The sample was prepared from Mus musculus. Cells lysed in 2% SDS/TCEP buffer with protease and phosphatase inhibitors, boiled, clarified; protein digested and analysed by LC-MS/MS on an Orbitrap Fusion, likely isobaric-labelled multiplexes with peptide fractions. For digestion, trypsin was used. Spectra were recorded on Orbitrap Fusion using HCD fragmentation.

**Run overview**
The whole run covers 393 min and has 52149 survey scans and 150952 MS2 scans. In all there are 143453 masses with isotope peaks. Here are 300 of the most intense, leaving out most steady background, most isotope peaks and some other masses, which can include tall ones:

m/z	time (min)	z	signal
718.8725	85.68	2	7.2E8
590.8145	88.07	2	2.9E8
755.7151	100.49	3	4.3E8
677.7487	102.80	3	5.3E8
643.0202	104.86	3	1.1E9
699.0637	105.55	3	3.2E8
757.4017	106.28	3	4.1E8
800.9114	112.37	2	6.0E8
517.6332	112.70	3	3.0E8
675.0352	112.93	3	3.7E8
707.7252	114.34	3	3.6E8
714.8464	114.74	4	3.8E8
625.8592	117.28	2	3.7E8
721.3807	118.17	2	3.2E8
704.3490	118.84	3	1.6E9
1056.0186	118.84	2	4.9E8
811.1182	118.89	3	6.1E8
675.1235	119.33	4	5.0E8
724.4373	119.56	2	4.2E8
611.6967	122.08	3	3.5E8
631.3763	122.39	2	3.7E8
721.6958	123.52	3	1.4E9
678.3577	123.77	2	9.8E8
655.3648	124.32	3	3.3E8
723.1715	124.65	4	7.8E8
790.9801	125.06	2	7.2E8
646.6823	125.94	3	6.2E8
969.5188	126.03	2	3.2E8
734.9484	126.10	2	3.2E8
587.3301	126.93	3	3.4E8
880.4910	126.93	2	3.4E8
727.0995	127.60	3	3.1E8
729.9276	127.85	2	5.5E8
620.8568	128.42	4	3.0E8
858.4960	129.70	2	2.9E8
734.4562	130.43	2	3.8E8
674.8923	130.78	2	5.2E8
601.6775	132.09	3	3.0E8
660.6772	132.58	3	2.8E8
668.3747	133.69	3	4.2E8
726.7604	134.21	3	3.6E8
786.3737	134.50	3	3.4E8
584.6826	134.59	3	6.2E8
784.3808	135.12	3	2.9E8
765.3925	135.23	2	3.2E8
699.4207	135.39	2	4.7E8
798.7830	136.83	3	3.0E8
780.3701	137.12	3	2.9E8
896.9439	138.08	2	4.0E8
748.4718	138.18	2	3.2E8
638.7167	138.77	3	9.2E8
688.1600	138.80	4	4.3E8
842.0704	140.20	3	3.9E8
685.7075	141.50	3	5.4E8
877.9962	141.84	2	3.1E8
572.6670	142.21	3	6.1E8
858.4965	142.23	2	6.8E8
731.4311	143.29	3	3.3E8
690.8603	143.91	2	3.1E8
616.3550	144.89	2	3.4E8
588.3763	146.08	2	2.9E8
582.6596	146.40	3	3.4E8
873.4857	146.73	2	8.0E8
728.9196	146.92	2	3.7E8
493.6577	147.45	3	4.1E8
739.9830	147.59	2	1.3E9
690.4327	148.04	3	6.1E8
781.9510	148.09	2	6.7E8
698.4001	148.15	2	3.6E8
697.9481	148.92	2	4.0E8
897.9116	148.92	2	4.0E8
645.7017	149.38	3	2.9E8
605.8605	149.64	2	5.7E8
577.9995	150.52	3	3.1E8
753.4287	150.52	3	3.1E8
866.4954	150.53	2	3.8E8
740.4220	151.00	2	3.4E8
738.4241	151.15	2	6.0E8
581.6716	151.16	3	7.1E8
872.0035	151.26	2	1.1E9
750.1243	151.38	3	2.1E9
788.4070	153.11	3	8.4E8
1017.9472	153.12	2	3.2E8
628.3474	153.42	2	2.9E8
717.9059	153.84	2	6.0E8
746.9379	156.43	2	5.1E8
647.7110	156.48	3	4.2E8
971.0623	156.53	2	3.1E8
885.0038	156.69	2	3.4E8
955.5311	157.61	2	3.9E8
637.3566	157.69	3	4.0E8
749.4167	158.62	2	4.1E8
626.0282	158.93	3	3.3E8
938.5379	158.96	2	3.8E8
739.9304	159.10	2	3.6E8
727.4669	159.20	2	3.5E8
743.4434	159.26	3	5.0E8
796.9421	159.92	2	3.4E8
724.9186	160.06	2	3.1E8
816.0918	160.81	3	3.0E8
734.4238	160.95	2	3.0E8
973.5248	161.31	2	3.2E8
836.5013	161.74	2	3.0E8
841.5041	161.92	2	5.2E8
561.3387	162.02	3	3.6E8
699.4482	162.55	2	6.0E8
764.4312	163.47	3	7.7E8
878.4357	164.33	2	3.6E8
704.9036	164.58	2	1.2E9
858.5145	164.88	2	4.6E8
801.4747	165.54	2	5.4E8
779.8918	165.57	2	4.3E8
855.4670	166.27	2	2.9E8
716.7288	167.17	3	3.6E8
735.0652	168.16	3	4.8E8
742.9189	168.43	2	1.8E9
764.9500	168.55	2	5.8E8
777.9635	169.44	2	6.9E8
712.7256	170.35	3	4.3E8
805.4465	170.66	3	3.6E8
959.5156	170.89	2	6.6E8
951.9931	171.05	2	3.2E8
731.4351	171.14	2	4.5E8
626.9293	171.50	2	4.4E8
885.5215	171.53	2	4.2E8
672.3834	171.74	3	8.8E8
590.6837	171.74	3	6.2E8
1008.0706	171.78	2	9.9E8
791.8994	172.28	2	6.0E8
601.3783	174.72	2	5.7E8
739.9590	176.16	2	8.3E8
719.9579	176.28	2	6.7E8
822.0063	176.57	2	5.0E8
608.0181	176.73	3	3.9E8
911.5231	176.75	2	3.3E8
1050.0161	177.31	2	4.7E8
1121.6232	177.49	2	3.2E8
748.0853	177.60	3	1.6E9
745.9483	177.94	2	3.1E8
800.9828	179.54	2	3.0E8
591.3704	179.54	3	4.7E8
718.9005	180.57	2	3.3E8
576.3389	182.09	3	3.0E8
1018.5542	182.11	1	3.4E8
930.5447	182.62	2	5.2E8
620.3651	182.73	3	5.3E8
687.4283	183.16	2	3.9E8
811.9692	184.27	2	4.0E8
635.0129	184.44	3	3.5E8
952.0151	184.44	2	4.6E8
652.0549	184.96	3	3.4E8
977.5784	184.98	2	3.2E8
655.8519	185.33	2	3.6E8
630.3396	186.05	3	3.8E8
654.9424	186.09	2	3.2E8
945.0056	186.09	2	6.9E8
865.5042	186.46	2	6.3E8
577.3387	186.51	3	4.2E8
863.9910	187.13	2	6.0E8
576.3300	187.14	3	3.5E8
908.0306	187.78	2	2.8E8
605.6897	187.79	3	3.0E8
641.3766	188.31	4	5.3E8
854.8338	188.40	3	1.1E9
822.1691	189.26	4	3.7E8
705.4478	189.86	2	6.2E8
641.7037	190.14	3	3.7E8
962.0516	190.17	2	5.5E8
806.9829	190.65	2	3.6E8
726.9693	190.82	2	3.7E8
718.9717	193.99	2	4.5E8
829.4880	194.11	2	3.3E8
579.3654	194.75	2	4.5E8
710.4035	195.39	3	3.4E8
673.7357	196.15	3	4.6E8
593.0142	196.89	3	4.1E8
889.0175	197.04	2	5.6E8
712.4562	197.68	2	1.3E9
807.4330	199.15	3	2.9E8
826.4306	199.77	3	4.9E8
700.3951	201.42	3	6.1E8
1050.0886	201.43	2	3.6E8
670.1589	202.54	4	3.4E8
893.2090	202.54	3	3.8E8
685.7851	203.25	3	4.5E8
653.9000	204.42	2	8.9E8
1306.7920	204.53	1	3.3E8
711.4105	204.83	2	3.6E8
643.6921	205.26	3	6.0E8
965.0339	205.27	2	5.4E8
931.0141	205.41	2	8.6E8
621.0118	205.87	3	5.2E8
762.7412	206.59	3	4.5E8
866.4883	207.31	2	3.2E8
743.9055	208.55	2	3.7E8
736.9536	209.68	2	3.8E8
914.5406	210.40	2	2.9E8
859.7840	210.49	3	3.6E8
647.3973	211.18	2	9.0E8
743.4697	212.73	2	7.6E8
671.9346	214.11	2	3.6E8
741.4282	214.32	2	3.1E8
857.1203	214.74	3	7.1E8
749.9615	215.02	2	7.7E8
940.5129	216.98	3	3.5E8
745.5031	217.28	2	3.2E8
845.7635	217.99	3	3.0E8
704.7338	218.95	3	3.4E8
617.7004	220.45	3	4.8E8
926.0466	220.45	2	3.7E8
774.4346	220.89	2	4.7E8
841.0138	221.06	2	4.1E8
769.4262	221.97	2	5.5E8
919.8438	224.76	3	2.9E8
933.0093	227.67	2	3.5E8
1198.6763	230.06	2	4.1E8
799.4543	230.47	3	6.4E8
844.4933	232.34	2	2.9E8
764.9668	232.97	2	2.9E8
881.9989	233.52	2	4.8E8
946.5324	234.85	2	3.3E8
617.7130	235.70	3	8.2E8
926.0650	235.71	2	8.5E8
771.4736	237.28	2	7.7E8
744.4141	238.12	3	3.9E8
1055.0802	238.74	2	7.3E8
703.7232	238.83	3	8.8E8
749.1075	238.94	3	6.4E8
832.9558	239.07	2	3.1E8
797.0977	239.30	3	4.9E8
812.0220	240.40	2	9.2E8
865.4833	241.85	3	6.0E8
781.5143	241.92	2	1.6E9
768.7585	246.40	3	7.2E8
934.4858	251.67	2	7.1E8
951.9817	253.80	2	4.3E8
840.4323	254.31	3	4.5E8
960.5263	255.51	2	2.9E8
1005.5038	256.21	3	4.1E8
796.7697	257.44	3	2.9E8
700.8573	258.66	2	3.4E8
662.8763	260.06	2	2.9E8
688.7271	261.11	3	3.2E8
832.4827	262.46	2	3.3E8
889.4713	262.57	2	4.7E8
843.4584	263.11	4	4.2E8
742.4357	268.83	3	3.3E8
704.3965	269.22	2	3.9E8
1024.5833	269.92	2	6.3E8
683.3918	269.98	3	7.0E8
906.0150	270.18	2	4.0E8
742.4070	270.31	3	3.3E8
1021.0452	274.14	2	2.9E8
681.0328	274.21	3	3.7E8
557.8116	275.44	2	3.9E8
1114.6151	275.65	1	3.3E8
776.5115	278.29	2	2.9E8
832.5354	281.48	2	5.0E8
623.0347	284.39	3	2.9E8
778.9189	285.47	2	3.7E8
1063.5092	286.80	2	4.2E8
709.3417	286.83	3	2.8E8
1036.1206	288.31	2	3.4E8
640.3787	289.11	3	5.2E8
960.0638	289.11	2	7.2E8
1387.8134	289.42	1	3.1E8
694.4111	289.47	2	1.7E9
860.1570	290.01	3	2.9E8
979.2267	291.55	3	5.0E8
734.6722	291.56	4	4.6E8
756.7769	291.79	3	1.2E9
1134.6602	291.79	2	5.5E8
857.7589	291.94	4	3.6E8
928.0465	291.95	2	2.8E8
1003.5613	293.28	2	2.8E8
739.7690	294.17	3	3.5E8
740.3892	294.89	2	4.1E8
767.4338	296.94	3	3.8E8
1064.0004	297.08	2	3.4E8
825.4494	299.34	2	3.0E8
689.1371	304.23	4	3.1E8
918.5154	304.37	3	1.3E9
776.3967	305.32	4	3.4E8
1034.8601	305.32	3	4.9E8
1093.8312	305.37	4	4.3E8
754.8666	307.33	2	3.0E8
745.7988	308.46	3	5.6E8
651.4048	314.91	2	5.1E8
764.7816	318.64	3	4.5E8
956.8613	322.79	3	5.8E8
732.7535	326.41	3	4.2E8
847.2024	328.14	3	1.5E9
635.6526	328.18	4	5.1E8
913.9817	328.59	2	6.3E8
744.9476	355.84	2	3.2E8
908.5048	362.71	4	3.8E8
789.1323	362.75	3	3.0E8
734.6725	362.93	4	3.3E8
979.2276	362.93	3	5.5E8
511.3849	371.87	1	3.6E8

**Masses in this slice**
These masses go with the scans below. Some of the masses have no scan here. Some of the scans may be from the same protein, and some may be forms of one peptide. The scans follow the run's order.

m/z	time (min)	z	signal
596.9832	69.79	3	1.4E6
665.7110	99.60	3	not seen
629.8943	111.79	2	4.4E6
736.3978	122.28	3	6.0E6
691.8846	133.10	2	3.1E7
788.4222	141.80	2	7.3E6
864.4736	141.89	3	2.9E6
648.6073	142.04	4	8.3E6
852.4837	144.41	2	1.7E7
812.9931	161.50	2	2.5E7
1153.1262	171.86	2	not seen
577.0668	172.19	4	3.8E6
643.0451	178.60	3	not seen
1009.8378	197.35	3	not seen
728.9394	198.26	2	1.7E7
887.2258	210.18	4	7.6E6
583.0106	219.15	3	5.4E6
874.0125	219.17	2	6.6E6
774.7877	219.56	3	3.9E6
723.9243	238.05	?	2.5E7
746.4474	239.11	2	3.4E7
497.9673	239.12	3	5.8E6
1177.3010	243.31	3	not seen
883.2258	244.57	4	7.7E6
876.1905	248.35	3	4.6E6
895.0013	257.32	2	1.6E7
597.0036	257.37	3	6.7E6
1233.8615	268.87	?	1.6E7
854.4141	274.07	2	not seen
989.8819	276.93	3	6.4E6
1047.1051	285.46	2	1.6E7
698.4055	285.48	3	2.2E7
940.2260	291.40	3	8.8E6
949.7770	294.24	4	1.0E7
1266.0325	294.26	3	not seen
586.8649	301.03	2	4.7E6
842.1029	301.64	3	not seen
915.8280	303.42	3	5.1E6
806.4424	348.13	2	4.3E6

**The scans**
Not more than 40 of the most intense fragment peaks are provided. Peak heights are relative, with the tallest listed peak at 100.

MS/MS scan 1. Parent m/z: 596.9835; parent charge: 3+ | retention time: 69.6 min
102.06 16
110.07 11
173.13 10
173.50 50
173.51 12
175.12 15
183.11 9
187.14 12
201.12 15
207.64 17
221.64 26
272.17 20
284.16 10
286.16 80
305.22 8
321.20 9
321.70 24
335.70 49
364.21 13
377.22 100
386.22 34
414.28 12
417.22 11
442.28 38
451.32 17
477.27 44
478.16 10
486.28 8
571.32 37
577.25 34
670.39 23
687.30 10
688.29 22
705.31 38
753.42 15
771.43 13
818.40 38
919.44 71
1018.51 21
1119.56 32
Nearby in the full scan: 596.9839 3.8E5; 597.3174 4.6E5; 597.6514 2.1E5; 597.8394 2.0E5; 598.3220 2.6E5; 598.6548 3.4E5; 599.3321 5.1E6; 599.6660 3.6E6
Shortlist:
1. (tmtpro)-HEVTVTLQC(cam)AGNR	0.99
From: Sulfite oxidase, mitochondrial (Suox, Q8R086)
Matched peaks:
m/z 175.12: y1
m/z 417.22: y4
m/z 577.25: y5
m/z 705.31: y6
m/z 818.40: y7
m/z 919.44: y8
m/z 1018.51: y9
m/z 1119.56: y10
m/z 442.28: b1
m/z 221.64: b1++
m/z 571.32: b2
m/z 286.16: b2++
m/z 670.39: b3
m/z 335.70: b3++
m/z 771.43: b4
m/z 386.22: b4++
m/z 486.28: b6++
m/z 688.29: y6-NH3
m/z 753.42: b4-H2O
m/z 377.22: b4-H2O++
m/z 477.27: b6-H2O++
m/z 414.28: a1
m/z 173.13: internal-VT-CO
m/z 183.11: internal-VT-H2O
m/z 201.12: internal-VT
m/z 102.06: imm(E)
m/z 110.07: imm(H)
m/z 305.22: whole tag

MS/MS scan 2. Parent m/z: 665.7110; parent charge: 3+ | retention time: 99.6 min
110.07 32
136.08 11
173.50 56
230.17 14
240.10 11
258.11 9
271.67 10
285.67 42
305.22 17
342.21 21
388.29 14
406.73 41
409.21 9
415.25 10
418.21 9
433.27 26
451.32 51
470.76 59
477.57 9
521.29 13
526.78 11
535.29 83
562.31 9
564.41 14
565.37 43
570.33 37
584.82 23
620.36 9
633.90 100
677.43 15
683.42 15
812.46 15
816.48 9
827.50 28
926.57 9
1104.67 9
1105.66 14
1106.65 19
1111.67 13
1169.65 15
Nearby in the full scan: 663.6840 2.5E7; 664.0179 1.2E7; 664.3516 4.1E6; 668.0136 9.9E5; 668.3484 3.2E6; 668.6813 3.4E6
Shortlist:
1. (tmtpro)-QHLEQEVYVNK(tmtpro)	0.99
From: Kinesin-like protein KIF14 (Kif14, L0N7N1)
Matched peaks:
m/z 451.32: y1
m/z 565.37: y2
m/z 827.50: y4
m/z 926.57: y5
m/z 433.27: b1
m/z 570.33: b2
m/z 285.67: b2++
m/z 683.42: b3
m/z 342.21: b3++
m/z 812.46: b4
m/z 406.73: b4++
m/z 470.76: b5++
m/z 535.29: b6++
m/z 584.82: b7++
m/z 526.78: b6-NH3++
m/z 240.10: internal-EQ-H2O
m/z 258.11: internal-EQ
m/z 110.07: imm(H)
m/z 136.08: imm(Y)
m/z 305.22: whole tag

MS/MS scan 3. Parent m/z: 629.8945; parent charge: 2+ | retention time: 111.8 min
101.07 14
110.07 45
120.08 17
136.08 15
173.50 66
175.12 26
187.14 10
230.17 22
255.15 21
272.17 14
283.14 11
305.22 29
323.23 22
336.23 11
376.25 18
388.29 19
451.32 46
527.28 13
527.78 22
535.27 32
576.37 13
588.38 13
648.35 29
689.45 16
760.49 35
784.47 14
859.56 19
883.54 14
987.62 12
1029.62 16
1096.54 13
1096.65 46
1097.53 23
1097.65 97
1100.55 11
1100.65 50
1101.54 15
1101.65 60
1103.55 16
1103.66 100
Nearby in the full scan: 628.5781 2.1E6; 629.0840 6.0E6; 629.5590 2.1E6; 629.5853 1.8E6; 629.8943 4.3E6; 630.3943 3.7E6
Shortlist:
1. (tmtpro)-AVTLAVQPR	0.99
From: B-TFIID TATA-box binding protein associated factor 1 (Btaf1, E9QAE3)
Matched peaks:
m/z 175.12: y1
m/z 272.17: y2
m/z 784.47: y7
m/z 883.54: y8
m/z 376.25: b1
m/z 576.37: b3
m/z 689.45: b4
m/z 760.49: b5
m/z 859.56: b6
m/z 987.62: b7
m/z 255.15: y2-NH3
m/z 101.07: imm(Q)
m/z 305.22: whole tag

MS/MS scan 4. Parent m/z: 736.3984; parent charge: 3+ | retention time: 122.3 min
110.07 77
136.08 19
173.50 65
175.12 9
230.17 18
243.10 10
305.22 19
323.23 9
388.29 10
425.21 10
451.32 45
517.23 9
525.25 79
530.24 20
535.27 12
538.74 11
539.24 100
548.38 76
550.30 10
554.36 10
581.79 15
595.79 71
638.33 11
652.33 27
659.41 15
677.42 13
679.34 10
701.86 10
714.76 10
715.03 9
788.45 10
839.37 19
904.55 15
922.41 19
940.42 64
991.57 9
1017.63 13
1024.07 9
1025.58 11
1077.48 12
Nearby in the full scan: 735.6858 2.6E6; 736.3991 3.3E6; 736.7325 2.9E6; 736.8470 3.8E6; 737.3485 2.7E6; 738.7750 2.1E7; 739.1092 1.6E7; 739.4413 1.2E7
Shortlist:
1. (tmtpro)-MNEC(cam)THLIVQEPK(tmtpro)	0.99
From: DNA topoisomerase 2-binding protein 1 (Topbp1, Q6ZQF0)
Matched peaks:
m/z 451.32: y1
m/z 548.38: y2
m/z 677.42: y3
m/z 904.55: y5
m/z 1017.63: y6
m/z 550.30: b2
m/z 679.34: b3
m/z 839.37: b4
m/z 940.42: b5
m/z 1077.48: b6
m/z 539.24: b6++
m/z 595.79: b7++
m/z 652.33: b8++
m/z 701.86: b9++
m/z 659.41: y3-H2O
m/z 788.45: y4-NH3
m/z 922.41: b5-H2O
m/z 530.24: b6-H2O++
m/z 110.07: imm(H)
m/z 305.22: whole tag

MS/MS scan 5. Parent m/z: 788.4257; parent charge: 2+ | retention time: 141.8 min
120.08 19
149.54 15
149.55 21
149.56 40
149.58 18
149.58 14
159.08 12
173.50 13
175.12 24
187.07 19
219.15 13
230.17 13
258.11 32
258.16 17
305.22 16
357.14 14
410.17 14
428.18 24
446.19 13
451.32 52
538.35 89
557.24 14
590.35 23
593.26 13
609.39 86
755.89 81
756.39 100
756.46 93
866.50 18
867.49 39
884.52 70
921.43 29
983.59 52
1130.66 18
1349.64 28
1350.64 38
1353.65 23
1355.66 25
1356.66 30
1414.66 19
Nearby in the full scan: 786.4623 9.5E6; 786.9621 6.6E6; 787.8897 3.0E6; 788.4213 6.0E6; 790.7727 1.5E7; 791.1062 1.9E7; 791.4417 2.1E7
Shortlist:
1. STGEAFVQFASK(tmtpro)	0.99
From: Heterogeneous nuclear ribonucleoprotein H3 (Hnrnph3, D3Z3N4)
Matched peaks:
m/z 451.32: y1
m/z 538.35: y2
m/z 609.39: y3
m/z 756.46: y4
m/z 884.52: y5
m/z 983.59: y6
m/z 1130.66: y7
m/z 446.19: b5
m/z 593.26: b6
m/z 866.50: y5-H2O
m/z 867.49: y5-NH3
m/z 357.14: b4-H2O
m/z 428.18: b5-H2O
m/z 159.08: internal-TG
m/z 187.07: internal-GE
m/z 258.11: internal-GEA
m/z 120.08: imm(F)
m/z 305.22: whole tag

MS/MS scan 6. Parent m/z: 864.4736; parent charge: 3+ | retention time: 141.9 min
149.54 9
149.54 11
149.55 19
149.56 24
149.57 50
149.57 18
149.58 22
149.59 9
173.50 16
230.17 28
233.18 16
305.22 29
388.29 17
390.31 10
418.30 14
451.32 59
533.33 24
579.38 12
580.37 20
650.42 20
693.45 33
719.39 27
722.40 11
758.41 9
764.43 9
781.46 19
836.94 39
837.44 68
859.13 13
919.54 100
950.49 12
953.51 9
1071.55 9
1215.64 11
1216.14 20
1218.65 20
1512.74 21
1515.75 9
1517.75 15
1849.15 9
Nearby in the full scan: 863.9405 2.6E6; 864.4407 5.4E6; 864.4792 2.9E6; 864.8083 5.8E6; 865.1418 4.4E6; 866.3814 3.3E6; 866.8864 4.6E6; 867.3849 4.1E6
Shortlist:
1. (tmtpro)-LDADK(tmtpro)YENDPELEK(tmtpro)	0.99
From: Acireductone dioxygenase (Adi1, Q99JT9)
Matched peaks:
m/z 451.32: y1
m/z 580.37: y2
m/z 693.45: y3
m/z 919.54: y5
m/z 418.30: b1
m/z 533.33: b2
m/z 719.39: b4
m/z 722.40: b7++
m/z 836.94: b9++
m/z 390.31: a1
m/z 305.22: whole tag
m/z 837.44: b9++ 13C

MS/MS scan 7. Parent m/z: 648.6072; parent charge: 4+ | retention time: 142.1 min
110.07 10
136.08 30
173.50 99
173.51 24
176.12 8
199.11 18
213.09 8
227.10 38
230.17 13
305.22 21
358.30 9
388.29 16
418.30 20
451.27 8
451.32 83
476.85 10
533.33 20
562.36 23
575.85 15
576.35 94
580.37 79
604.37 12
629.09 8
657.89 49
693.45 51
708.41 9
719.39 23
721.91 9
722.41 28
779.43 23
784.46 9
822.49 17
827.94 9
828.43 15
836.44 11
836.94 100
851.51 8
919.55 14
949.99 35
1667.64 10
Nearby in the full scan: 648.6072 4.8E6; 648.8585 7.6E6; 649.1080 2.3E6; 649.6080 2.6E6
The same neutral mass as scan 6, in a different charge state and at about the same time. Shared peaks include that scan's b2, b4, b7++, b9++, y1, y2, y3 and y5.
Shortlist:
1. (tmtpro)-LDADK(tmtpro)YENDPELEK(tmtpro)	0.99
From: Acireductone dioxygenase (Adi1, Q99JT9)
Matched peaks:
m/z 451.32: y1
m/z 580.37: y2
m/z 693.45: y3
m/z 822.49: y4
m/z 919.55: y5
m/z 418.30: b1
m/z 533.33: b2
m/z 604.37: b3
m/z 719.39: b4
m/z 576.35: b5++
m/z 657.89: b6++
m/z 722.41: b7++
m/z 779.43: b8++
m/z 836.94: b9++
m/z 949.99: b11++
m/z 562.36: y2-H2O
m/z 451.27: y5-H2O++
m/z 827.94: b9-H2O++
m/z 828.43: b9-NH3++
m/z 199.11: internal-PE-CO
m/z 213.09: internal-DP
m/z 227.10: internal-PE
m/z 136.08: imm(Y)
m/z 305.22: whole tag

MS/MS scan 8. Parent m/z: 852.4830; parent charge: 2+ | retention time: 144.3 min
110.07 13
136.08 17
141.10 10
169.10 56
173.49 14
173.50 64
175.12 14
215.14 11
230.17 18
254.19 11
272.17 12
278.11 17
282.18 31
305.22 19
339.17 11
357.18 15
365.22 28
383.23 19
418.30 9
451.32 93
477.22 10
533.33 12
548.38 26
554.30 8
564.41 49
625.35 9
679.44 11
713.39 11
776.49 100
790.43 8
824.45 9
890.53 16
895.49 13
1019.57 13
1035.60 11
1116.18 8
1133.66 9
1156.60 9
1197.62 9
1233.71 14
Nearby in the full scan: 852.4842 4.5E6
Shortlist:
1. (tmtpro)-EVYQAFNPK(tmtpro)	0.99
From: Histone deacetylase 8 (Hdac8, Q8VH37)
Matched peaks:
m/z 451.32: y1
m/z 548.38: y2
m/z 533.33: b2
m/z 824.45: b4
m/z 895.49: b5
m/z 1156.60: b7
m/z 136.08: imm(Y)
m/z 305.22: whole tag

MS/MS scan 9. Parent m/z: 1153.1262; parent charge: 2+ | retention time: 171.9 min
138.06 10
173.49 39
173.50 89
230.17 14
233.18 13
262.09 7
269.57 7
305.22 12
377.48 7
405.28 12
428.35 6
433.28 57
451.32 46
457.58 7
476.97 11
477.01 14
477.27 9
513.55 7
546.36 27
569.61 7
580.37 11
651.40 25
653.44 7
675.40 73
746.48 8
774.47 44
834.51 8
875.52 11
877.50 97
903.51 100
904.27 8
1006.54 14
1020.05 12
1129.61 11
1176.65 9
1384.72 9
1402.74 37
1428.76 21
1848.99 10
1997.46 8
Shortlist:
1. (tmtpro)-QLEVEPEGLEPEAEK(tmtpro)	0.99
From: Lon protease homolog, mitochondrial (Lonp1, Q8CGK3)
Matched peaks:
m/z 451.32: y1
m/z 580.37: y2
m/z 651.40: y3
m/z 877.50: y5
m/z 1006.54: y6
m/z 1176.65: y8
m/z 1402.74: y10
m/z 433.28: b1
m/z 546.36: b2
m/z 675.40: b3
m/z 774.47: b4
m/z 903.51: b5
m/z 1129.61: b7
m/z 1428.76: b10
m/z 1384.72: y10-H2O
m/z 405.28: a1
m/z 746.48: a4
m/z 875.52: a5
m/z 305.22: whole tag

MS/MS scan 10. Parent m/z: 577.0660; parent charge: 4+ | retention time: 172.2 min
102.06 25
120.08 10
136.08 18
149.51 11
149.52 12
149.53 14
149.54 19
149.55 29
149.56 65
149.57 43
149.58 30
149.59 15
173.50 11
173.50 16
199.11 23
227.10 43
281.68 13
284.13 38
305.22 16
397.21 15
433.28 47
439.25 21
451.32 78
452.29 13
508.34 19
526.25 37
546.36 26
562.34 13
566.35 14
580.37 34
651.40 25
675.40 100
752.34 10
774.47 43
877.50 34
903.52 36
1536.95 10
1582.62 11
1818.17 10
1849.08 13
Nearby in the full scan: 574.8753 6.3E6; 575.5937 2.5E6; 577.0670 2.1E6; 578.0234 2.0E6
The same neutral mass as scan 9, at another charge and at about the same time. Shared peaks include scan 9's b2, b3, b4, b5, y1, y2, y3 and y5.
Shortlist:
1. (tmtpro)-QLEVEPEGLEPEAEK(tmtpro)	0.99
From: Lon protease homolog, mitochondrial (Lonp1, Q8CGK3)
Matched peaks:
m/z 451.32: y1
m/z 580.37: y2
m/z 651.40: y3
m/z 877.50: y5
m/z 439.25: y5++
m/z 433.28: b1
m/z 546.36: b2
m/z 675.40: b3
m/z 774.47: b4
m/z 903.52: b5
m/z 281.68: y2-H2O++
m/z 199.11: internal-EP-CO
m/z 227.10: internal-EP
m/z 284.13: internal-PEG
m/z 397.21: internal-PEGL
m/z 526.25: internal-PEGLE
m/z 102.06: imm(E)
m/z 305.22: whole tag

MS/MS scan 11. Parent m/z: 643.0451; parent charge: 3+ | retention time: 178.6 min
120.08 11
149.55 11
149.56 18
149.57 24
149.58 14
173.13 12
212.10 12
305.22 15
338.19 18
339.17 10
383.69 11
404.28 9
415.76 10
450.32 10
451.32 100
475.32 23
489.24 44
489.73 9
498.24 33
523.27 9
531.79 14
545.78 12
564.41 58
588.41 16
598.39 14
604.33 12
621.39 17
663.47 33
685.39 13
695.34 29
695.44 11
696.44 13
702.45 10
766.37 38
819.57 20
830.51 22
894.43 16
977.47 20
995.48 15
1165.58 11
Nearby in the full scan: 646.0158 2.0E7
Shortlist:
1. (tmtpro)-ETC(cam)AQTLGVVLK(tmtpro)	0.99
From: B-TFIID TATA-box binding protein associated factor 1 (Btaf1, E9QAE3)
Matched peaks:
m/z 451.32: y1
m/z 564.41: y2
m/z 663.47: y3
m/z 819.57: y5
m/z 695.34: b3
m/z 766.37: b4
m/z 894.43: b5
m/z 995.48: b6
m/z 1165.58: b8
m/z 977.47: b6-H2O
m/z 305.22: whole tag

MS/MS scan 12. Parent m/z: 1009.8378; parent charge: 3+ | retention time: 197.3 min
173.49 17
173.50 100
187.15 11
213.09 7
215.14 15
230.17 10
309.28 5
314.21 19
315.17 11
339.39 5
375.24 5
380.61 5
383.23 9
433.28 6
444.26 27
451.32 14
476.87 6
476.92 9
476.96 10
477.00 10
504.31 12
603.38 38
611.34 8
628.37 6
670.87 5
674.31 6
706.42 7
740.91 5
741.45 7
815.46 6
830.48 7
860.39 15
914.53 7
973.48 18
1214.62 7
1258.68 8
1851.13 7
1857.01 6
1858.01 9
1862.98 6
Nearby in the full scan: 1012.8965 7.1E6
Shortlist:
1. (tmtpro)-QAVPDVNTEPSQNEQIIWDDPTAR	0.90
From: DNA topoisomerase 2-binding protein 1 (Topbp1, Q6ZQF0)
Matched peaks:
m/z 444.26: y4
m/z 674.31: y6
m/z 860.39: y7
m/z 973.48: y8
m/z 1214.62: y10
m/z 433.28: b1
m/z 504.31: b2
m/z 603.38: b3
m/z 815.46: b5
m/z 914.53: b6
m/z 1258.68: b9
m/z 315.17: internal-VNT

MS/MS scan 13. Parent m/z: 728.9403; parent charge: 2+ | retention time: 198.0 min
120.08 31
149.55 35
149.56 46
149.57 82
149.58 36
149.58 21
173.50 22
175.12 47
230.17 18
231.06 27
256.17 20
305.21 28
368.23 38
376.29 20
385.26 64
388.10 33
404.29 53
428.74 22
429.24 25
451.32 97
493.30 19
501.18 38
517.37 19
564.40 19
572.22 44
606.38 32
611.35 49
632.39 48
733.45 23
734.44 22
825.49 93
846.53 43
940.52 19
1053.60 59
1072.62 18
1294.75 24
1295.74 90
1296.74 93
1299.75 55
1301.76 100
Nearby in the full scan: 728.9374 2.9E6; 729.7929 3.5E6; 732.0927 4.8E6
Shortlist:
1. (tmtpro)-VIDTIPEPLR	0.99
From: Lon protease homolog, mitochondrial (Lonp1, Q8CGK3)
Matched peaks:
m/z 175.12: y1
m/z 385.26: y3
m/z 611.35: y5
m/z 825.49: y7
m/z 940.52: y8
m/z 1053.60: y9
m/z 404.29: b1
m/z 517.37: b2
m/z 632.39: b3
m/z 733.45: b4
m/z 846.53: b5
m/z 1072.62: b7
m/z 368.23: y3-NH3
m/z 376.29: a1
m/z 305.21: whole tag

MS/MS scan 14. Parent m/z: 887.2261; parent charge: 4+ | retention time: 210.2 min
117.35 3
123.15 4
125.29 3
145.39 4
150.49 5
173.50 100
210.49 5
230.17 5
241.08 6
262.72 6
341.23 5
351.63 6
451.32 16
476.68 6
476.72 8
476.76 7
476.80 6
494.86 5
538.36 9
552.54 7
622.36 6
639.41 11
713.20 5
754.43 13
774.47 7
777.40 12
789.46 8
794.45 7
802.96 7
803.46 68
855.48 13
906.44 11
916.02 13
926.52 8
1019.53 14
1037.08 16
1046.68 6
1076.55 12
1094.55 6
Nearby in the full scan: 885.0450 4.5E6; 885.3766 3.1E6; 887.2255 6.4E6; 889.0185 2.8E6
Shortlist:
1. (tmtpro)-EVEDELGPK(tmtpro)PQLEM(ox)VTEAATDTSK(tmtpro)	0.99
From: Lon protease homolog, mitochondrial (Lonp1, Q8CGK3)
Matched peaks:
m/z 451.32: y1
m/z 538.36: y2
m/z 639.41: y3
m/z 754.43: y4
m/z 855.48: y5
m/z 926.52: y6
m/z 777.40: b4
m/z 906.44: b5
m/z 1019.53: b6
m/z 1076.55: b7
m/z 803.46: b9++
m/z 916.02: b11++
m/z 1037.08: b13++
m/z 794.45: b9-H2O++

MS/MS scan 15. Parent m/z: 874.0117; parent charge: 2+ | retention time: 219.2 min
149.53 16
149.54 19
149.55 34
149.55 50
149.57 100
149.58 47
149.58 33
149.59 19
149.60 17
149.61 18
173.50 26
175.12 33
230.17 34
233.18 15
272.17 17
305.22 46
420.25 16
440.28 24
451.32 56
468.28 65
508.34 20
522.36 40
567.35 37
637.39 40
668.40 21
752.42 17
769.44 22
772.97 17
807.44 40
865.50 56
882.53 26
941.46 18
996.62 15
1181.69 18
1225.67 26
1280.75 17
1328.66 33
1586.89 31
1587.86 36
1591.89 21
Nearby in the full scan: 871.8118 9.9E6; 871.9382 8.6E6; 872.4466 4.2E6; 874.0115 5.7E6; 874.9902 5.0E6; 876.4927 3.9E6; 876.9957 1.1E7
Shortlist:
1. (tmtpro)-YVTTILDDAK(tmtpro)	0.99
From: Transcription initiation factor TFIID subunit 9 (Taf9, Q8VI33) (or a close relative)
Matched peaks:
m/z 451.32: y1
m/z 522.36: y2
m/z 637.39: y3
m/z 752.42: y4
m/z 865.50: y5
m/z 468.28: b1
m/z 567.35: b2
m/z 668.40: b3
m/z 769.44: b4
m/z 882.53: b5
m/z 1225.67: b8
m/z 440.28: a1
m/z 305.22: whole tag

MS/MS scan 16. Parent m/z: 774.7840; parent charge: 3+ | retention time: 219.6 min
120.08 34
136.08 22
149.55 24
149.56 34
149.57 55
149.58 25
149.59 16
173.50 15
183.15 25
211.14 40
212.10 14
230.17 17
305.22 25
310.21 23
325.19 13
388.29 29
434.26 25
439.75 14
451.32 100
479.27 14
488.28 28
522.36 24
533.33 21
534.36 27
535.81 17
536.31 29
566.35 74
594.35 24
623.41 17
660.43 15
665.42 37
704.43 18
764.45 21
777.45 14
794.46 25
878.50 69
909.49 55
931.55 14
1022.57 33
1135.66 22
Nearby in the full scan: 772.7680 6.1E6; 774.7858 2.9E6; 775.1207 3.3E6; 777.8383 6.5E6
Shortlist:
1. TK(tmtpro)TENPLVLIDEVDK(tmtpro)	0.98
From: Lon protease homolog, mitochondrial (Lonp1, Q8CGK3)
Matched peaks:
m/z 451.32: y1
m/z 566.35: y2
m/z 665.42: y3
m/z 794.46: y4
m/z 909.49: y5
m/z 1022.57: y6
m/z 1135.66: y7
m/z 534.36: b2
m/z 764.45: b4
m/z 878.50: b5
m/z 439.75: b5++
m/z 488.28: b6++
m/z 594.35: b8++
m/z 479.27: b6-H2O++
m/z 535.81: b7-H2O++
m/z 536.31: b7-NH3++
m/z 183.15: internal-PL-CO
m/z 211.14: internal-PL
m/z 212.10: internal-NP
m/z 310.21: internal-PLV
m/z 325.19: internal-NPL
m/z 777.45: internal-K(tmtpro)TEN
m/z 305.22: whole tag

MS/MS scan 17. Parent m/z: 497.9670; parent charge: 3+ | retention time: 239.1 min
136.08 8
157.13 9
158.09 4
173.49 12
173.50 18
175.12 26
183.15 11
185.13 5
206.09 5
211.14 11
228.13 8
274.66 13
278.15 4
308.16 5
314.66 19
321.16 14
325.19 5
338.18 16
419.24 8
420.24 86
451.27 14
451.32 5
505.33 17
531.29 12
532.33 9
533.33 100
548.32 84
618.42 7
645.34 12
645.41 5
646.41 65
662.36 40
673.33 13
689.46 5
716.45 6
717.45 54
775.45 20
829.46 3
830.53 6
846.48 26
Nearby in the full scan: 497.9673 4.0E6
Shortlist:
1. (tmtpro)-DIIALNPLYR	0.99
From: Lon protease homolog, mitochondrial (Lonp1, Q8CGK3)
Matched peaks:
m/z 175.12: y1
m/z 338.18: y2
m/z 451.27: y3
m/z 548.32: y4
m/z 274.66: y4++
m/z 662.36: y5
m/z 775.45: y6
m/z 846.48: y7
m/z 420.24: b1
m/z 533.33: b2
m/z 646.41: b3
m/z 717.45: b4
m/z 830.53: b5
m/z 158.09: y1-NH3
m/z 321.16: y2-NH3
m/z 531.29: y4-NH3
m/z 645.34: y5-NH3
m/z 829.46: y7-NH3
m/z 505.33: a2
m/z 618.42: a3
m/z 689.46: a4
m/z 157.13: internal-IA-CO
m/z 183.15: internal-PL-CO
m/z 185.13: internal-IA
m/z 211.14: internal-PL
m/z 228.13: internal-LN
m/z 325.19: internal-LNP
m/z 136.08: imm(Y)

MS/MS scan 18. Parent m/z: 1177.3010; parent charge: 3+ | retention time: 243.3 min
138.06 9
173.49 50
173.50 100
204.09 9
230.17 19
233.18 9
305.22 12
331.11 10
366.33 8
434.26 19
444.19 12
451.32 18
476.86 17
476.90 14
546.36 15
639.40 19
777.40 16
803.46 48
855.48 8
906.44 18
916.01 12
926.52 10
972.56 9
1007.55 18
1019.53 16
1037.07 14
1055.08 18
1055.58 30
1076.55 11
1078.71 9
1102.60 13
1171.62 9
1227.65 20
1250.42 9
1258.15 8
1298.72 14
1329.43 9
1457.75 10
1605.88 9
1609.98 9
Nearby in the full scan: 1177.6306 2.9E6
Relative to scan 14, the neutral mass is about 15.99 Da lighter. The peaks in common include scan 14's b7, b9++, b11++, b13++, y1, y3, y5 and y6.
Shortlist:
1. (tmtpro)-EVEDELGPK(tmtpro)PQLEMVTEAATDTSK(tmtpro)	0.99
From: Lon protease homolog, mitochondrial (Lonp1, Q8CGK3)
Matched peaks:
m/z 451.32: y1
m/z 639.40: y3
m/z 855.48: y5
m/z 926.52: y6
m/z 1227.65: y9
m/z 1457.75: y11
m/z 434.26: b1
m/z 777.40: b4
m/z 906.44: b5
m/z 1019.53: b6
m/z 1076.55: b7
m/z 803.46: b9++
m/z 916.01: b11++
m/z 972.56: b12++
m/z 1037.07: b13++
m/z 1102.60: b14++
m/z 1171.62: p-NH3+++
m/z 305.22: whole tag

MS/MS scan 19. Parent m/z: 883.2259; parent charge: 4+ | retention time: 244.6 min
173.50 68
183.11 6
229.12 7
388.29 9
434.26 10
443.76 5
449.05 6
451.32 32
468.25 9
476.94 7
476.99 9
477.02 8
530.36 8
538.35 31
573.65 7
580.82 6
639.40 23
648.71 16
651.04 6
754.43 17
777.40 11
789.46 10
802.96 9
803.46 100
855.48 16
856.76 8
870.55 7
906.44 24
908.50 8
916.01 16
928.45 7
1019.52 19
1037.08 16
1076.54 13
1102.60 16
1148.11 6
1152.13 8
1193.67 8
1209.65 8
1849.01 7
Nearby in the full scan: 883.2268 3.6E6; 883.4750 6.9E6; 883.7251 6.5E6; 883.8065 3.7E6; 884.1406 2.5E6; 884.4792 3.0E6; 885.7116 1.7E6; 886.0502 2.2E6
The same neutral mass as scan 18, at another charge. Recurring here: scan 18's b7, b9++, b11++, b13++, b14++, y1, y3 and y5.
Shortlist:
1. (tmtpro)-EVEDELGPK(tmtpro)PQLEMVTEAATDTSK(tmtpro)	0.99
From: Lon protease homolog, mitochondrial (Lonp1, Q8CGK3)
Matched peaks:
m/z 451.32: y1
m/z 538.35: y2
m/z 639.40: y3
m/z 754.43: y4
m/z 855.48: y5
m/z 434.26: b1
m/z 777.40: b4
m/z 906.44: b5
m/z 1019.52: b6
m/z 1076.54: b7
m/z 803.46: b9++
m/z 916.01: b11++
m/z 1037.08: b13++
m/z 1102.60: b14++
m/z 1152.13: b15++
m/z 908.50: y6-H2O
m/z 229.12: internal-VE
m/z 468.25: internal-PQLE
m/z 530.36: internal-PK(tmtpro)

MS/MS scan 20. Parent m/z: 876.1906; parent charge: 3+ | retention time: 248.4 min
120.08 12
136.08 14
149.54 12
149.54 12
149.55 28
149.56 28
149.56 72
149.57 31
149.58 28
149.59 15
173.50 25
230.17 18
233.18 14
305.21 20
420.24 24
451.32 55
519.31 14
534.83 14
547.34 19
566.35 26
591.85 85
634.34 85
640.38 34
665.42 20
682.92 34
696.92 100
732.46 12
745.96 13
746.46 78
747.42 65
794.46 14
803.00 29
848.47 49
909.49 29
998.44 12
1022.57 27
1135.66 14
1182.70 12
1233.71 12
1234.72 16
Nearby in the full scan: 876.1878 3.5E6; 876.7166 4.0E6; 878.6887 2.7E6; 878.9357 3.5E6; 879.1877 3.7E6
Against scan 16, the neutral mass is about 304.22 Da heavier. Shared peaks include that scan's y1, y2, y3, y4, y5, y6 and y7. Moved by the same mass, divided by the ion's charge: that scan's b5 to 1182.70, b5++ to 591.85, b6++ to 640.38, b8++ to 746.46.
Shortlist:
1. (tmtpro)-TK(tmtpro)TENPLVLIDEVDK(tmtpro)	0.99
From: Lon protease homolog, mitochondrial (Lonp1, Q8CGK3)
Matched peaks:
m/z 451.32: y1
m/z 566.35: y2
m/z 665.42: y3
m/z 794.46: y4
m/z 909.49: y5
m/z 1022.57: y6
m/z 1135.66: y7
m/z 1234.72: y8
m/z 534.83: b4++
m/z 1182.70: b5
m/z 591.85: b5++
m/z 640.38: b6++
m/z 696.92: b7++
m/z 746.46: b8++
m/z 803.00: b9++
m/z 305.21: whole tag

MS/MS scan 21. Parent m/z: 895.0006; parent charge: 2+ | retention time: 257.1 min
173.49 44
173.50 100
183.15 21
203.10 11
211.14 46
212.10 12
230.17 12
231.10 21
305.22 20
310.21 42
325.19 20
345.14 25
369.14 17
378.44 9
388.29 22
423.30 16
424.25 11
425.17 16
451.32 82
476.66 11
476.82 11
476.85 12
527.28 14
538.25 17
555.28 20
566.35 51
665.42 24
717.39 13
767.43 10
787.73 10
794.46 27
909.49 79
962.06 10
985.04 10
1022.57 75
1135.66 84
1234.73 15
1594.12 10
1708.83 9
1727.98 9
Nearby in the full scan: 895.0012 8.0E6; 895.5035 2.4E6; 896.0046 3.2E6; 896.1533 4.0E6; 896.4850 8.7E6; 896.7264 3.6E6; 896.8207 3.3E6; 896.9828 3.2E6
Relative to scan 16, the neutral mass is about 533.34 Da lighter. Recurring here: scan 16's y1, y2, y3, y4, y5, y6 and y7.
Shortlist:
1. TENPLVLIDEVDK(tmtpro)	0.99
From: Lon protease homolog, mitochondrial (Lonp1, Q8CGK3)
Matched peaks:
m/z 451.32: y1
m/z 566.35: y2
m/z 665.42: y3
m/z 794.46: y4
m/z 909.49: y5
m/z 1022.57: y6
m/z 1135.66: y7
m/z 1234.73: y8
m/z 231.10: b2
m/z 345.14: b3
m/z 555.28: b5
m/z 767.43: b7
m/z 425.17: b4-NH3
m/z 538.25: b5-NH3
m/z 203.10: a2
m/z 527.28: a5
m/z 183.15: internal-PL-CO
m/z 211.14: internal-PL
m/z 212.10: internal-NP
m/z 310.21: internal-PLV
m/z 325.19: internal-NPL
m/z 423.30: internal-PLVL
m/z 424.25: internal-NPLV
m/z 305.22: whole tag

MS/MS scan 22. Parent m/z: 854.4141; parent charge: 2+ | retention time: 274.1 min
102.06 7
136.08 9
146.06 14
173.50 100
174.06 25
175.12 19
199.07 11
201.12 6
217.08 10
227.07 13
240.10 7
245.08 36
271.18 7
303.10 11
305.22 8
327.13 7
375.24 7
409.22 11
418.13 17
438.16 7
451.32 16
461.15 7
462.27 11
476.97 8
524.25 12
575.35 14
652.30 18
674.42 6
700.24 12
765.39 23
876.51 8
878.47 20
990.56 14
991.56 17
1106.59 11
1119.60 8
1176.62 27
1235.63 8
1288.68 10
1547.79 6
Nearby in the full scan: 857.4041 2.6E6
Shortlist:
1. (ac)-MEAVTFGDVAVHFSR	0.40
From: Zinc finger protein 7 (Zfp7, Q3TFZ4), if the peptide is right
Matched peaks:
m/z 175.12: y1
m/z 409.22: y3
m/z 1235.63: y11
m/z 174.06: b1
m/z 303.10: b2
m/z 146.06: a1
m/z 102.06: imm(E)

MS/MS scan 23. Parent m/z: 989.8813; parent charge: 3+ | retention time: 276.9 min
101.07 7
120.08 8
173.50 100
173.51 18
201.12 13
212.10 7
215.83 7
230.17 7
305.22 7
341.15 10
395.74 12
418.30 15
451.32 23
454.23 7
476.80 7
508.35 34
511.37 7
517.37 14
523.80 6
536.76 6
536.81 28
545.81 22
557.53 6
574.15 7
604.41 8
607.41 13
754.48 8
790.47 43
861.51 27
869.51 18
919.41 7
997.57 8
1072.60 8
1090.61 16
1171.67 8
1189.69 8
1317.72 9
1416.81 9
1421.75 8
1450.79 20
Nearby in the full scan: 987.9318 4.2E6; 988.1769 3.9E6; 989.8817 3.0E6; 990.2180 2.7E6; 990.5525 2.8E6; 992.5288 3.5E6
Shortlist:
1. (tmtpro)-IVSGEAQTVQVTPENLQDFVGK(tmtpro)	0.99
From: Lon protease homolog, mitochondrial (Lonp1, Q8CGK3)
Matched peaks:
m/z 451.32: y1
m/z 508.35: y2
m/z 607.41: y3
m/z 754.48: y4
m/z 869.51: y5
m/z 997.57: y6
m/z 1450.79: y10
m/z 418.30: b1
m/z 517.37: b2
m/z 604.41: b3
m/z 790.47: b5
m/z 861.51: b6
m/z 1090.61: b8
m/z 1189.69: b9
m/z 1317.72: b10
m/z 1416.81: b11
m/z 1072.60: b8-H2O
m/z 1171.67: b9-H2O
m/z 201.12: internal-TV
m/z 341.15: internal-PEN
m/z 454.23: internal-PENL
m/z 101.07: imm(Q)
m/z 120.08: imm(F)
m/z 305.22: whole tag

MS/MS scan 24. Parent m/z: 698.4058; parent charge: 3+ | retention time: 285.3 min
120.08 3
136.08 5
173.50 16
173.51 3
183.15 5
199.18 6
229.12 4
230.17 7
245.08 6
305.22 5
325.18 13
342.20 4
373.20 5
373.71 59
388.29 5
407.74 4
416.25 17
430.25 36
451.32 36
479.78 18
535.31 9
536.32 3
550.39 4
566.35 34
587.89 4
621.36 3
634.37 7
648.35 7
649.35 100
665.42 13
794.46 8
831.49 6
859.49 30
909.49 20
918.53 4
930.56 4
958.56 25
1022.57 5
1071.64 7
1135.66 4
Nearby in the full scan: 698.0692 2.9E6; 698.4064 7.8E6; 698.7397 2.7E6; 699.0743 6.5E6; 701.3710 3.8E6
Against scan 21, the neutral mass is about 304.21 Da heavier. The peaks in common include that scan's y1, y2, y3, y4, y5, y6 and y7. Shifted by that mass: scan 21's b2 to 535.31, b3 to 649.35, b5 to 859.49, b7 to 1071.64.
Shortlist:
1. (tmtpro)-TENPLVLIDEVDK(tmtpro)	0.99
From: Lon protease homolog, mitochondrial (Lonp1, Q8CGK3)
Matched peaks:
m/z 451.32: y1
m/z 566.35: y2
m/z 665.42: y3
m/z 794.46: y4
m/z 909.49: y5
m/z 1022.57: y6
m/z 1135.66: y7
m/z 535.31: b2
m/z 649.35: b3
m/z 859.49: b5
m/z 958.56: b6
m/z 1071.64: b7
m/z 621.36: a3
m/z 831.49: a5
m/z 930.56: a6
m/z 229.12: internal-ID
m/z 245.08: internal-DE
m/z 342.20: internal-LID
m/z 305.22: whole tag

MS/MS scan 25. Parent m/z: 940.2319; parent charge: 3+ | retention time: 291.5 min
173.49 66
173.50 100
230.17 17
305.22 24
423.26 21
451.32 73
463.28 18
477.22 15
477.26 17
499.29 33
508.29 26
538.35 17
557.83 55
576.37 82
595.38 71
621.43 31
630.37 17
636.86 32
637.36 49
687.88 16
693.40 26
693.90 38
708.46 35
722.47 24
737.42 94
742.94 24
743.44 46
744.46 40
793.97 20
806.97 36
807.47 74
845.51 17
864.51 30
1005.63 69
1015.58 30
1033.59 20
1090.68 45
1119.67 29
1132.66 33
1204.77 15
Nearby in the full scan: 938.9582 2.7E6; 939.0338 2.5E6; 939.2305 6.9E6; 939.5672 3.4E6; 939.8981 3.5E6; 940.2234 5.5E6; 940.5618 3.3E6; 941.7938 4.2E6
Shortlist:
1. (tmtpro)-ASIPATSTVQNVLINPSLIGSK(tmtpro)	0.90
From: Transcription initiation factor TFIID subunit 9 (Taf9, Q8VI33)
Matched peaks:
m/z 451.32: y1
m/z 538.35: y2
m/z 595.38: y3
m/z 708.46: y4
m/z 1005.63: y7
m/z 1119.67: y8
m/z 463.28: b2
m/z 576.37: b3
m/z 744.46: b5
m/z 845.51: b6
m/z 1033.59: b8
m/z 1132.66: b9
m/z 1015.58: b8-H2O
m/z 305.22: whole tag

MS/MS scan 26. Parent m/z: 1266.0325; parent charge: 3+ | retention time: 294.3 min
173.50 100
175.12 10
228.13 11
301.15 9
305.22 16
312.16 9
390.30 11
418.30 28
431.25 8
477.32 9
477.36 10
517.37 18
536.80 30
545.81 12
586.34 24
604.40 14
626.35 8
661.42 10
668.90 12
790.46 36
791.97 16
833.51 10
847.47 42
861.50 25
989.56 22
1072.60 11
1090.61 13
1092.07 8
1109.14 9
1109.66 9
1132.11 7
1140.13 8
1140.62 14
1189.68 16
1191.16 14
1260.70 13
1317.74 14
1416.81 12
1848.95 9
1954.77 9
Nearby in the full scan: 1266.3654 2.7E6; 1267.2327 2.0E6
Compared with scan 23, the neutral mass is about 828.45 Da heavier. The peaks in common include scan 23's b2, b3, b5, b6, b8, b9, b10 and b11.
Shortlist:
1. (tmtpro)-IVSGEAQTVQVTPENLQDFVGK(tmtpro)PVFTVER	0.99
From: Lon protease homolog, mitochondrial (Lonp1, Q8CGK3)
Matched peaks:
m/z 175.12: y1
m/z 847.47: y7
m/z 668.90: y9++
m/z 791.97: y11++
m/z 1140.13: y17++
m/z 418.30: b1
m/z 517.37: b2
m/z 604.40: b3
m/z 661.42: b4
m/z 790.46: b5
m/z 861.50: b6
m/z 989.56: b7
m/z 1090.61: b8
m/z 1189.68: b9
m/z 1317.74: b10
m/z 1416.81: b11
m/z 1072.60: b8-H2O
m/z 390.30: a1
m/z 833.51: a6
m/z 228.13: internal-VQ
m/z 301.15: internal-AQT
m/z 305.22: whole tag
m/z 1140.62: y17++ 13C

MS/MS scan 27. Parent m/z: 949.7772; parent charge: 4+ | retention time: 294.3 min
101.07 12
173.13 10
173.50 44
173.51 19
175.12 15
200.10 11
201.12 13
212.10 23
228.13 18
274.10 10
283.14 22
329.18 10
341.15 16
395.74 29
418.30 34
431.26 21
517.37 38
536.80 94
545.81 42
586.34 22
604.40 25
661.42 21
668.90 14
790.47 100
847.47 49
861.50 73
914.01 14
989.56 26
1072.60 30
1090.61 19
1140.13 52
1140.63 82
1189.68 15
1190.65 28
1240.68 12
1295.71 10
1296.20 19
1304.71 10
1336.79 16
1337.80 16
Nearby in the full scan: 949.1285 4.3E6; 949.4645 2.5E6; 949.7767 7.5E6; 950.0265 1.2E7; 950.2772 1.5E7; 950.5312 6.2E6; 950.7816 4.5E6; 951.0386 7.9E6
Same neutral mass as scan 26, in a different charge state and at about the same time. Shared peaks include that scan's b6, b7, b8, b9, y1, y7, y9++ and y17++.
Shortlist:
1. (tmtpro)-IVSGEAQTVQVTPENLQDFVGK(tmtpro)PVFTVER	0.99
From: Lon protease homolog, mitochondrial (Lonp1, Q8CGK3)
Matched peaks:
m/z 175.12: y1
m/z 847.47: y7
m/z 1336.79: y9
m/z 668.90: y9++
m/z 1140.13: y17++
m/z 1190.65: y18++
m/z 418.30: b1
m/z 517.37: b2
m/z 604.40: b3
m/z 661.42: b4
m/z 790.47: b5
m/z 861.50: b6
m/z 989.56: b7
m/z 1090.61: b8
m/z 1189.68: b9
m/z 1295.71: y20-NH3++
m/z 1072.60: b8-H2O
m/z 173.13: internal-TV-CO
m/z 200.10: internal-AQ
m/z 201.12: internal-TV
m/z 228.13: internal-VQ
m/z 274.10: internal-SGE
m/z 329.18: internal-QTV
m/z 341.15: internal-PEN
m/z 101.07: imm(Q)
m/z 1140.63: y17++ 13C
m/z 1296.20: y20-NH3++ 13C
m/z 1337.80: y9 13C

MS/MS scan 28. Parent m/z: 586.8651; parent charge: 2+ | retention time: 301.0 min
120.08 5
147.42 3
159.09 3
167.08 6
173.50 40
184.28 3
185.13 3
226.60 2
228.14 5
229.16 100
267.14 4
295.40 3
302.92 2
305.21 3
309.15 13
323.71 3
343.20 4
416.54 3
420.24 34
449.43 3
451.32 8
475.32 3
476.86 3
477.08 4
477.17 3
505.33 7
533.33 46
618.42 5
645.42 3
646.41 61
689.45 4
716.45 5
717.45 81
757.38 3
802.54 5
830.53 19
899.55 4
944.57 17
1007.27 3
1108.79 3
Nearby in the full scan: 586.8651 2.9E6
Relative to scan 17, the neutral mass is about 319.16 Da lighter. Recurring here: scan 17's b1, b2, b3, b4 and b5. Shifted by that mass: that scan's y4 to 229.16 (y2 here), y5 to 343.20 (y3 here).
Shortlist:
1. (tmtpro)-DIIALNPL	0.99
From: Lon protease homolog, mitochondrial (Lonp1, Q8CGK3)
Matched peaks:
m/z 229.16: y2
m/z 343.20: y3
m/z 420.24: b1
m/z 533.33: b2
m/z 646.41: b3
m/z 717.45: b4
m/z 830.53: b5
m/z 944.57: b6
m/z 505.33: a2
m/z 618.42: a3
m/z 689.45: a4
m/z 802.54: a5
m/z 185.13: internal-IA
m/z 228.14: internal-LN
m/z 305.21: whole tag

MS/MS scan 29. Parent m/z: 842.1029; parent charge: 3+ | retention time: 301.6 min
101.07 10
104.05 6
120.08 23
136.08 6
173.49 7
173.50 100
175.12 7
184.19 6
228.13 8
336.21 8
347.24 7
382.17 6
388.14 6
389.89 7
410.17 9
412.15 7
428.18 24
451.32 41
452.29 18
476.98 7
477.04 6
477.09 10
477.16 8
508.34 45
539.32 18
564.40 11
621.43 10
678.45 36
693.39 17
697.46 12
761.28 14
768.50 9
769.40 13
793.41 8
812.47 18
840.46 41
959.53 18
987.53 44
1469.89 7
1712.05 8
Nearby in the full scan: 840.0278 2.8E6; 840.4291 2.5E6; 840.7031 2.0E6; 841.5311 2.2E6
Shortlist:
1. (tmtpro)-FSPGFFPGTGDMSDVGLGK(tmtpro)	0.90
From: Histone deacetylase 8 (Hdac8, Q8VH37)
Matched peaks:
m/z 451.32: y1
m/z 508.34: y2
m/z 621.43: y3
m/z 678.45: y4
m/z 769.40: y13++
m/z 452.29: b1
m/z 539.32: b2
m/z 693.39: b4
m/z 840.46: b5
m/z 987.53: b6
m/z 812.47: a5
m/z 959.53: a6
m/z 228.13: internal-GLG
m/z 428.18: internal-PGTGD
m/z 104.05: imm(M)
m/z 120.08: imm(F)

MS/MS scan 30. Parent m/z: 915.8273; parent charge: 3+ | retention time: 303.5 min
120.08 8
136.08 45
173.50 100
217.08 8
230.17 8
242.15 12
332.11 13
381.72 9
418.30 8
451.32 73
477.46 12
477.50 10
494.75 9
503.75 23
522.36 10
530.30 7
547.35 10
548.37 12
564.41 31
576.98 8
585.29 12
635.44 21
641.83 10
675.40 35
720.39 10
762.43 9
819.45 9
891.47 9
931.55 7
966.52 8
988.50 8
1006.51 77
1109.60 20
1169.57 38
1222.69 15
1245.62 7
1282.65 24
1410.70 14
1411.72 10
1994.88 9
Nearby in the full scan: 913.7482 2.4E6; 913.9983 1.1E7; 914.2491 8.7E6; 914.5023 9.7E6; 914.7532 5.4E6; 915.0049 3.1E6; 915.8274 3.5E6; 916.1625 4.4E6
Shortlist:
1. (tmtpro)-ELQSEDYLQIITDEEALK(tmtpro)	0.98
From: DNA topoisomerase 2-binding protein 1 (Topbp1, Q6ZQF0)
Matched peaks:
m/z 451.32: y1
m/z 564.41: y2
m/z 635.44: y3
m/z 1109.60: y7
m/z 1222.69: y8
m/z 547.35: b2
m/z 675.40: b3
m/z 762.43: b4
m/z 891.47: b5
m/z 1006.51: b6
m/z 1169.57: b7
m/z 1282.65: b8
m/z 1410.70: b9
m/z 988.50: b6-H2O
m/z 217.08: internal-SE
m/z 242.15: internal-LQ
m/z 332.11: internal-SED
m/z 136.08: imm(Y)

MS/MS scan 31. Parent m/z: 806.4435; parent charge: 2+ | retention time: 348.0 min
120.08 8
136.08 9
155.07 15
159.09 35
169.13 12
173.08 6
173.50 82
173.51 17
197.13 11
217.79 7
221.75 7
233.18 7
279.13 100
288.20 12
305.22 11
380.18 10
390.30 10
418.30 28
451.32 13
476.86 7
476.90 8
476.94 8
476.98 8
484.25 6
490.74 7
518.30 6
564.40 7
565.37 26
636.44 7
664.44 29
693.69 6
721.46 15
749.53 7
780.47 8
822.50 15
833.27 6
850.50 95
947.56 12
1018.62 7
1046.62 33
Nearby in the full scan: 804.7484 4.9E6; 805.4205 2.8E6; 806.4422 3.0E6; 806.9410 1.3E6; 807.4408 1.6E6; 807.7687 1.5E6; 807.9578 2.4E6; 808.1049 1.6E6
Shortlist:
1. (tmtpro)-LFVGEPVWTPY	0.99
From: Acireductone dioxygenase (Adi1, Q99JT9)
Matched peaks:
m/z 279.13: y2
m/z 380.18: y3
m/z 418.30: b1
m/z 565.37: b2
m/z 664.44: b3
m/z 721.46: b4
m/z 850.50: b5
m/z 947.56: b6
m/z 1046.62: b7
m/z 390.30: a1
m/z 636.44: a3
m/z 822.50: a5
m/z 1018.62: a7
m/z 169.13: internal-PV-CO
m/z 197.13: internal-PV
m/z 120.08: imm(F)
m/z 136.08: imm(Y)
m/z 159.09: imm(W)
m/z 305.22: whole tag

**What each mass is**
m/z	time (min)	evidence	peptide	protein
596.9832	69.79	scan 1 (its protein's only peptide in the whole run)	(tmtpro)-HEVTVTLQC(cam)AGNR	Suox (rests on one peptide)
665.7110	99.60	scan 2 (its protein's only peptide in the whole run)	(tmtpro)-QHLEQEVYVNK(tmtpro)	Kif14 (rests on one peptide)
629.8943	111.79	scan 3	(tmtpro)-AVTLAVQPR	Btaf1
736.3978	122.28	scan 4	(tmtpro)-MNEC(cam)THLIVQEPK(tmtpro)	Topbp1
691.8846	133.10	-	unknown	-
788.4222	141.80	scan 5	STGEAFVQFASK(tmtpro)	Hnrnph3
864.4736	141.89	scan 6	(tmtpro)-LDADK(tmtpro)YENDPELEK(tmtpro)	Adi1
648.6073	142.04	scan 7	(tmtpro)-LDADK(tmtpro)YENDPELEK(tmtpro)	Adi1
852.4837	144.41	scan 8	(tmtpro)-EVYQAFNPK(tmtpro)	Hdac8
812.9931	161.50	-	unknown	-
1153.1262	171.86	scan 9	(tmtpro)-QLEVEPEGLEPEAEK(tmtpro)	Lonp1
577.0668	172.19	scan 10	(tmtpro)-QLEVEPEGLEPEAEK(tmtpro)	Lonp1
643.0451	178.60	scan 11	(tmtpro)-ETC(cam)AQTLGVVLK(tmtpro)	Btaf1
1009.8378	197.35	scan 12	(tmtpro)-QAVPDVNTEPSQNEQIIWDDPTAR	Topbp1
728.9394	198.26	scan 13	(tmtpro)-VIDTIPEPLR	Lonp1
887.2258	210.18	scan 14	(tmtpro)-EVEDELGPK(tmtpro)PQLEM(ox)VTEAATDTSK(tmtpro)	Lonp1
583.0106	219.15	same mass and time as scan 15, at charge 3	(tmtpro)-YVTTILDDAK(tmtpro)	Taf9 (or a close relative)
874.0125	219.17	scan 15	(tmtpro)-YVTTILDDAK(tmtpro)	Taf9 (or a close relative)
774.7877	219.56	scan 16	TK(tmtpro)TENPLVLIDEVDK(tmtpro)	Lonp1
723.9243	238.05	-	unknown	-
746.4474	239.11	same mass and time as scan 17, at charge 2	(tmtpro)-DIIALNPLYR	Lonp1
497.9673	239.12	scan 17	(tmtpro)-DIIALNPLYR	Lonp1
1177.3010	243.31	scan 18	(tmtpro)-EVEDELGPK(tmtpro)PQLEMVTEAATDTSK(tmtpro)	Lonp1
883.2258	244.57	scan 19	(tmtpro)-EVEDELGPK(tmtpro)PQLEMVTEAATDTSK(tmtpro)	Lonp1
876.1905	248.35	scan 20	(tmtpro)-TK(tmtpro)TENPLVLIDEVDK(tmtpro)	Lonp1
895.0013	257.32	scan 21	TENPLVLIDEVDK(tmtpro)	Lonp1
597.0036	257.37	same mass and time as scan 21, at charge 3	TENPLVLIDEVDK(tmtpro)	Lonp1
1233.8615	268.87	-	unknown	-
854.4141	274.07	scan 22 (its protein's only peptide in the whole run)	(ac)-MEAVTFGDVAVHFSR (only a guess)	Zfp7, if the peptide is right (rests on one peptide)
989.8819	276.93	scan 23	(tmtpro)-IVSGEAQTVQVTPENLQDFVGK(tmtpro)	Lonp1
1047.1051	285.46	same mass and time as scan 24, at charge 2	(tmtpro)-TENPLVLIDEVDK(tmtpro)	Lonp1
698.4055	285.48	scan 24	(tmtpro)-TENPLVLIDEVDK(tmtpro)	Lonp1
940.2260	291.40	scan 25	(tmtpro)-ASIPATSTVQNVLINPSLIGSK(tmtpro)	Taf9
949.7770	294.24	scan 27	(tmtpro)-IVSGEAQTVQVTPENLQDFVGK(tmtpro)PVFTVER	Lonp1
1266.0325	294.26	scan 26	(tmtpro)-IVSGEAQTVQVTPENLQDFVGK(tmtpro)PVFTVER	Lonp1
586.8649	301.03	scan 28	(tmtpro)-DIIALNPL	Lonp1
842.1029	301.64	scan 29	(tmtpro)-FSPGFFPGTGDMSDVGLGK(tmtpro)	Hdac8
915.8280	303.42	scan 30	(tmtpro)-ELQSEDYLQIITDEEALK(tmtpro)	Topbp1
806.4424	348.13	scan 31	(tmtpro)-LFVGEPVWTPY	Adi1

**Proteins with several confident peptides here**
- Scans 3 and 11: 2 peptides of B-TFIID TATA-box binding protein associated factor 1 (Btaf1, E9QAE3). These scans cover residues 368-379 and 744-752 of its 1848 residues.
- Scans 4, 12 and 30: 3 peptides of DNA topoisomerase 2-binding protein 1 (Topbp1, Q6ZQF0). These scans cover residues 32-49, 235-247 and 1130-1153 of its 1515 residues.
- Scans 6, 7 and 31: 2 peptides of Acireductone dioxygenase (Adi1, Q99JT9). These scans cover residues 41-54 and 148-158 of its 179 residues.
- Scans 8 and 29: 2 peptides of Histone deacetylase 8 (Hdac8, Q8VH37). These scans cover residues 203-221 and 250-258 of its 377 residues.
- Scans 9, 10, 13, 14, 16, 17, 18, 19, 20, 21, 23, 24, 26, 27 and 28: 9 peptides of Lon protease homolog, mitochondrial (Lonp1, Q8CGK3). These scans cover residues 207-221, 234-257, 291-300, 569-583, 630-639 and 716-744 of its 949 residues.
- Scans 15 and 25: 2 peptides of Transcription initiation factor TFIID subunit 9 (Taf9, Q8VI33). These scans cover residues 46-55 and 201-222 of its 264 residues. 1 of the peptides could also come from a close relative.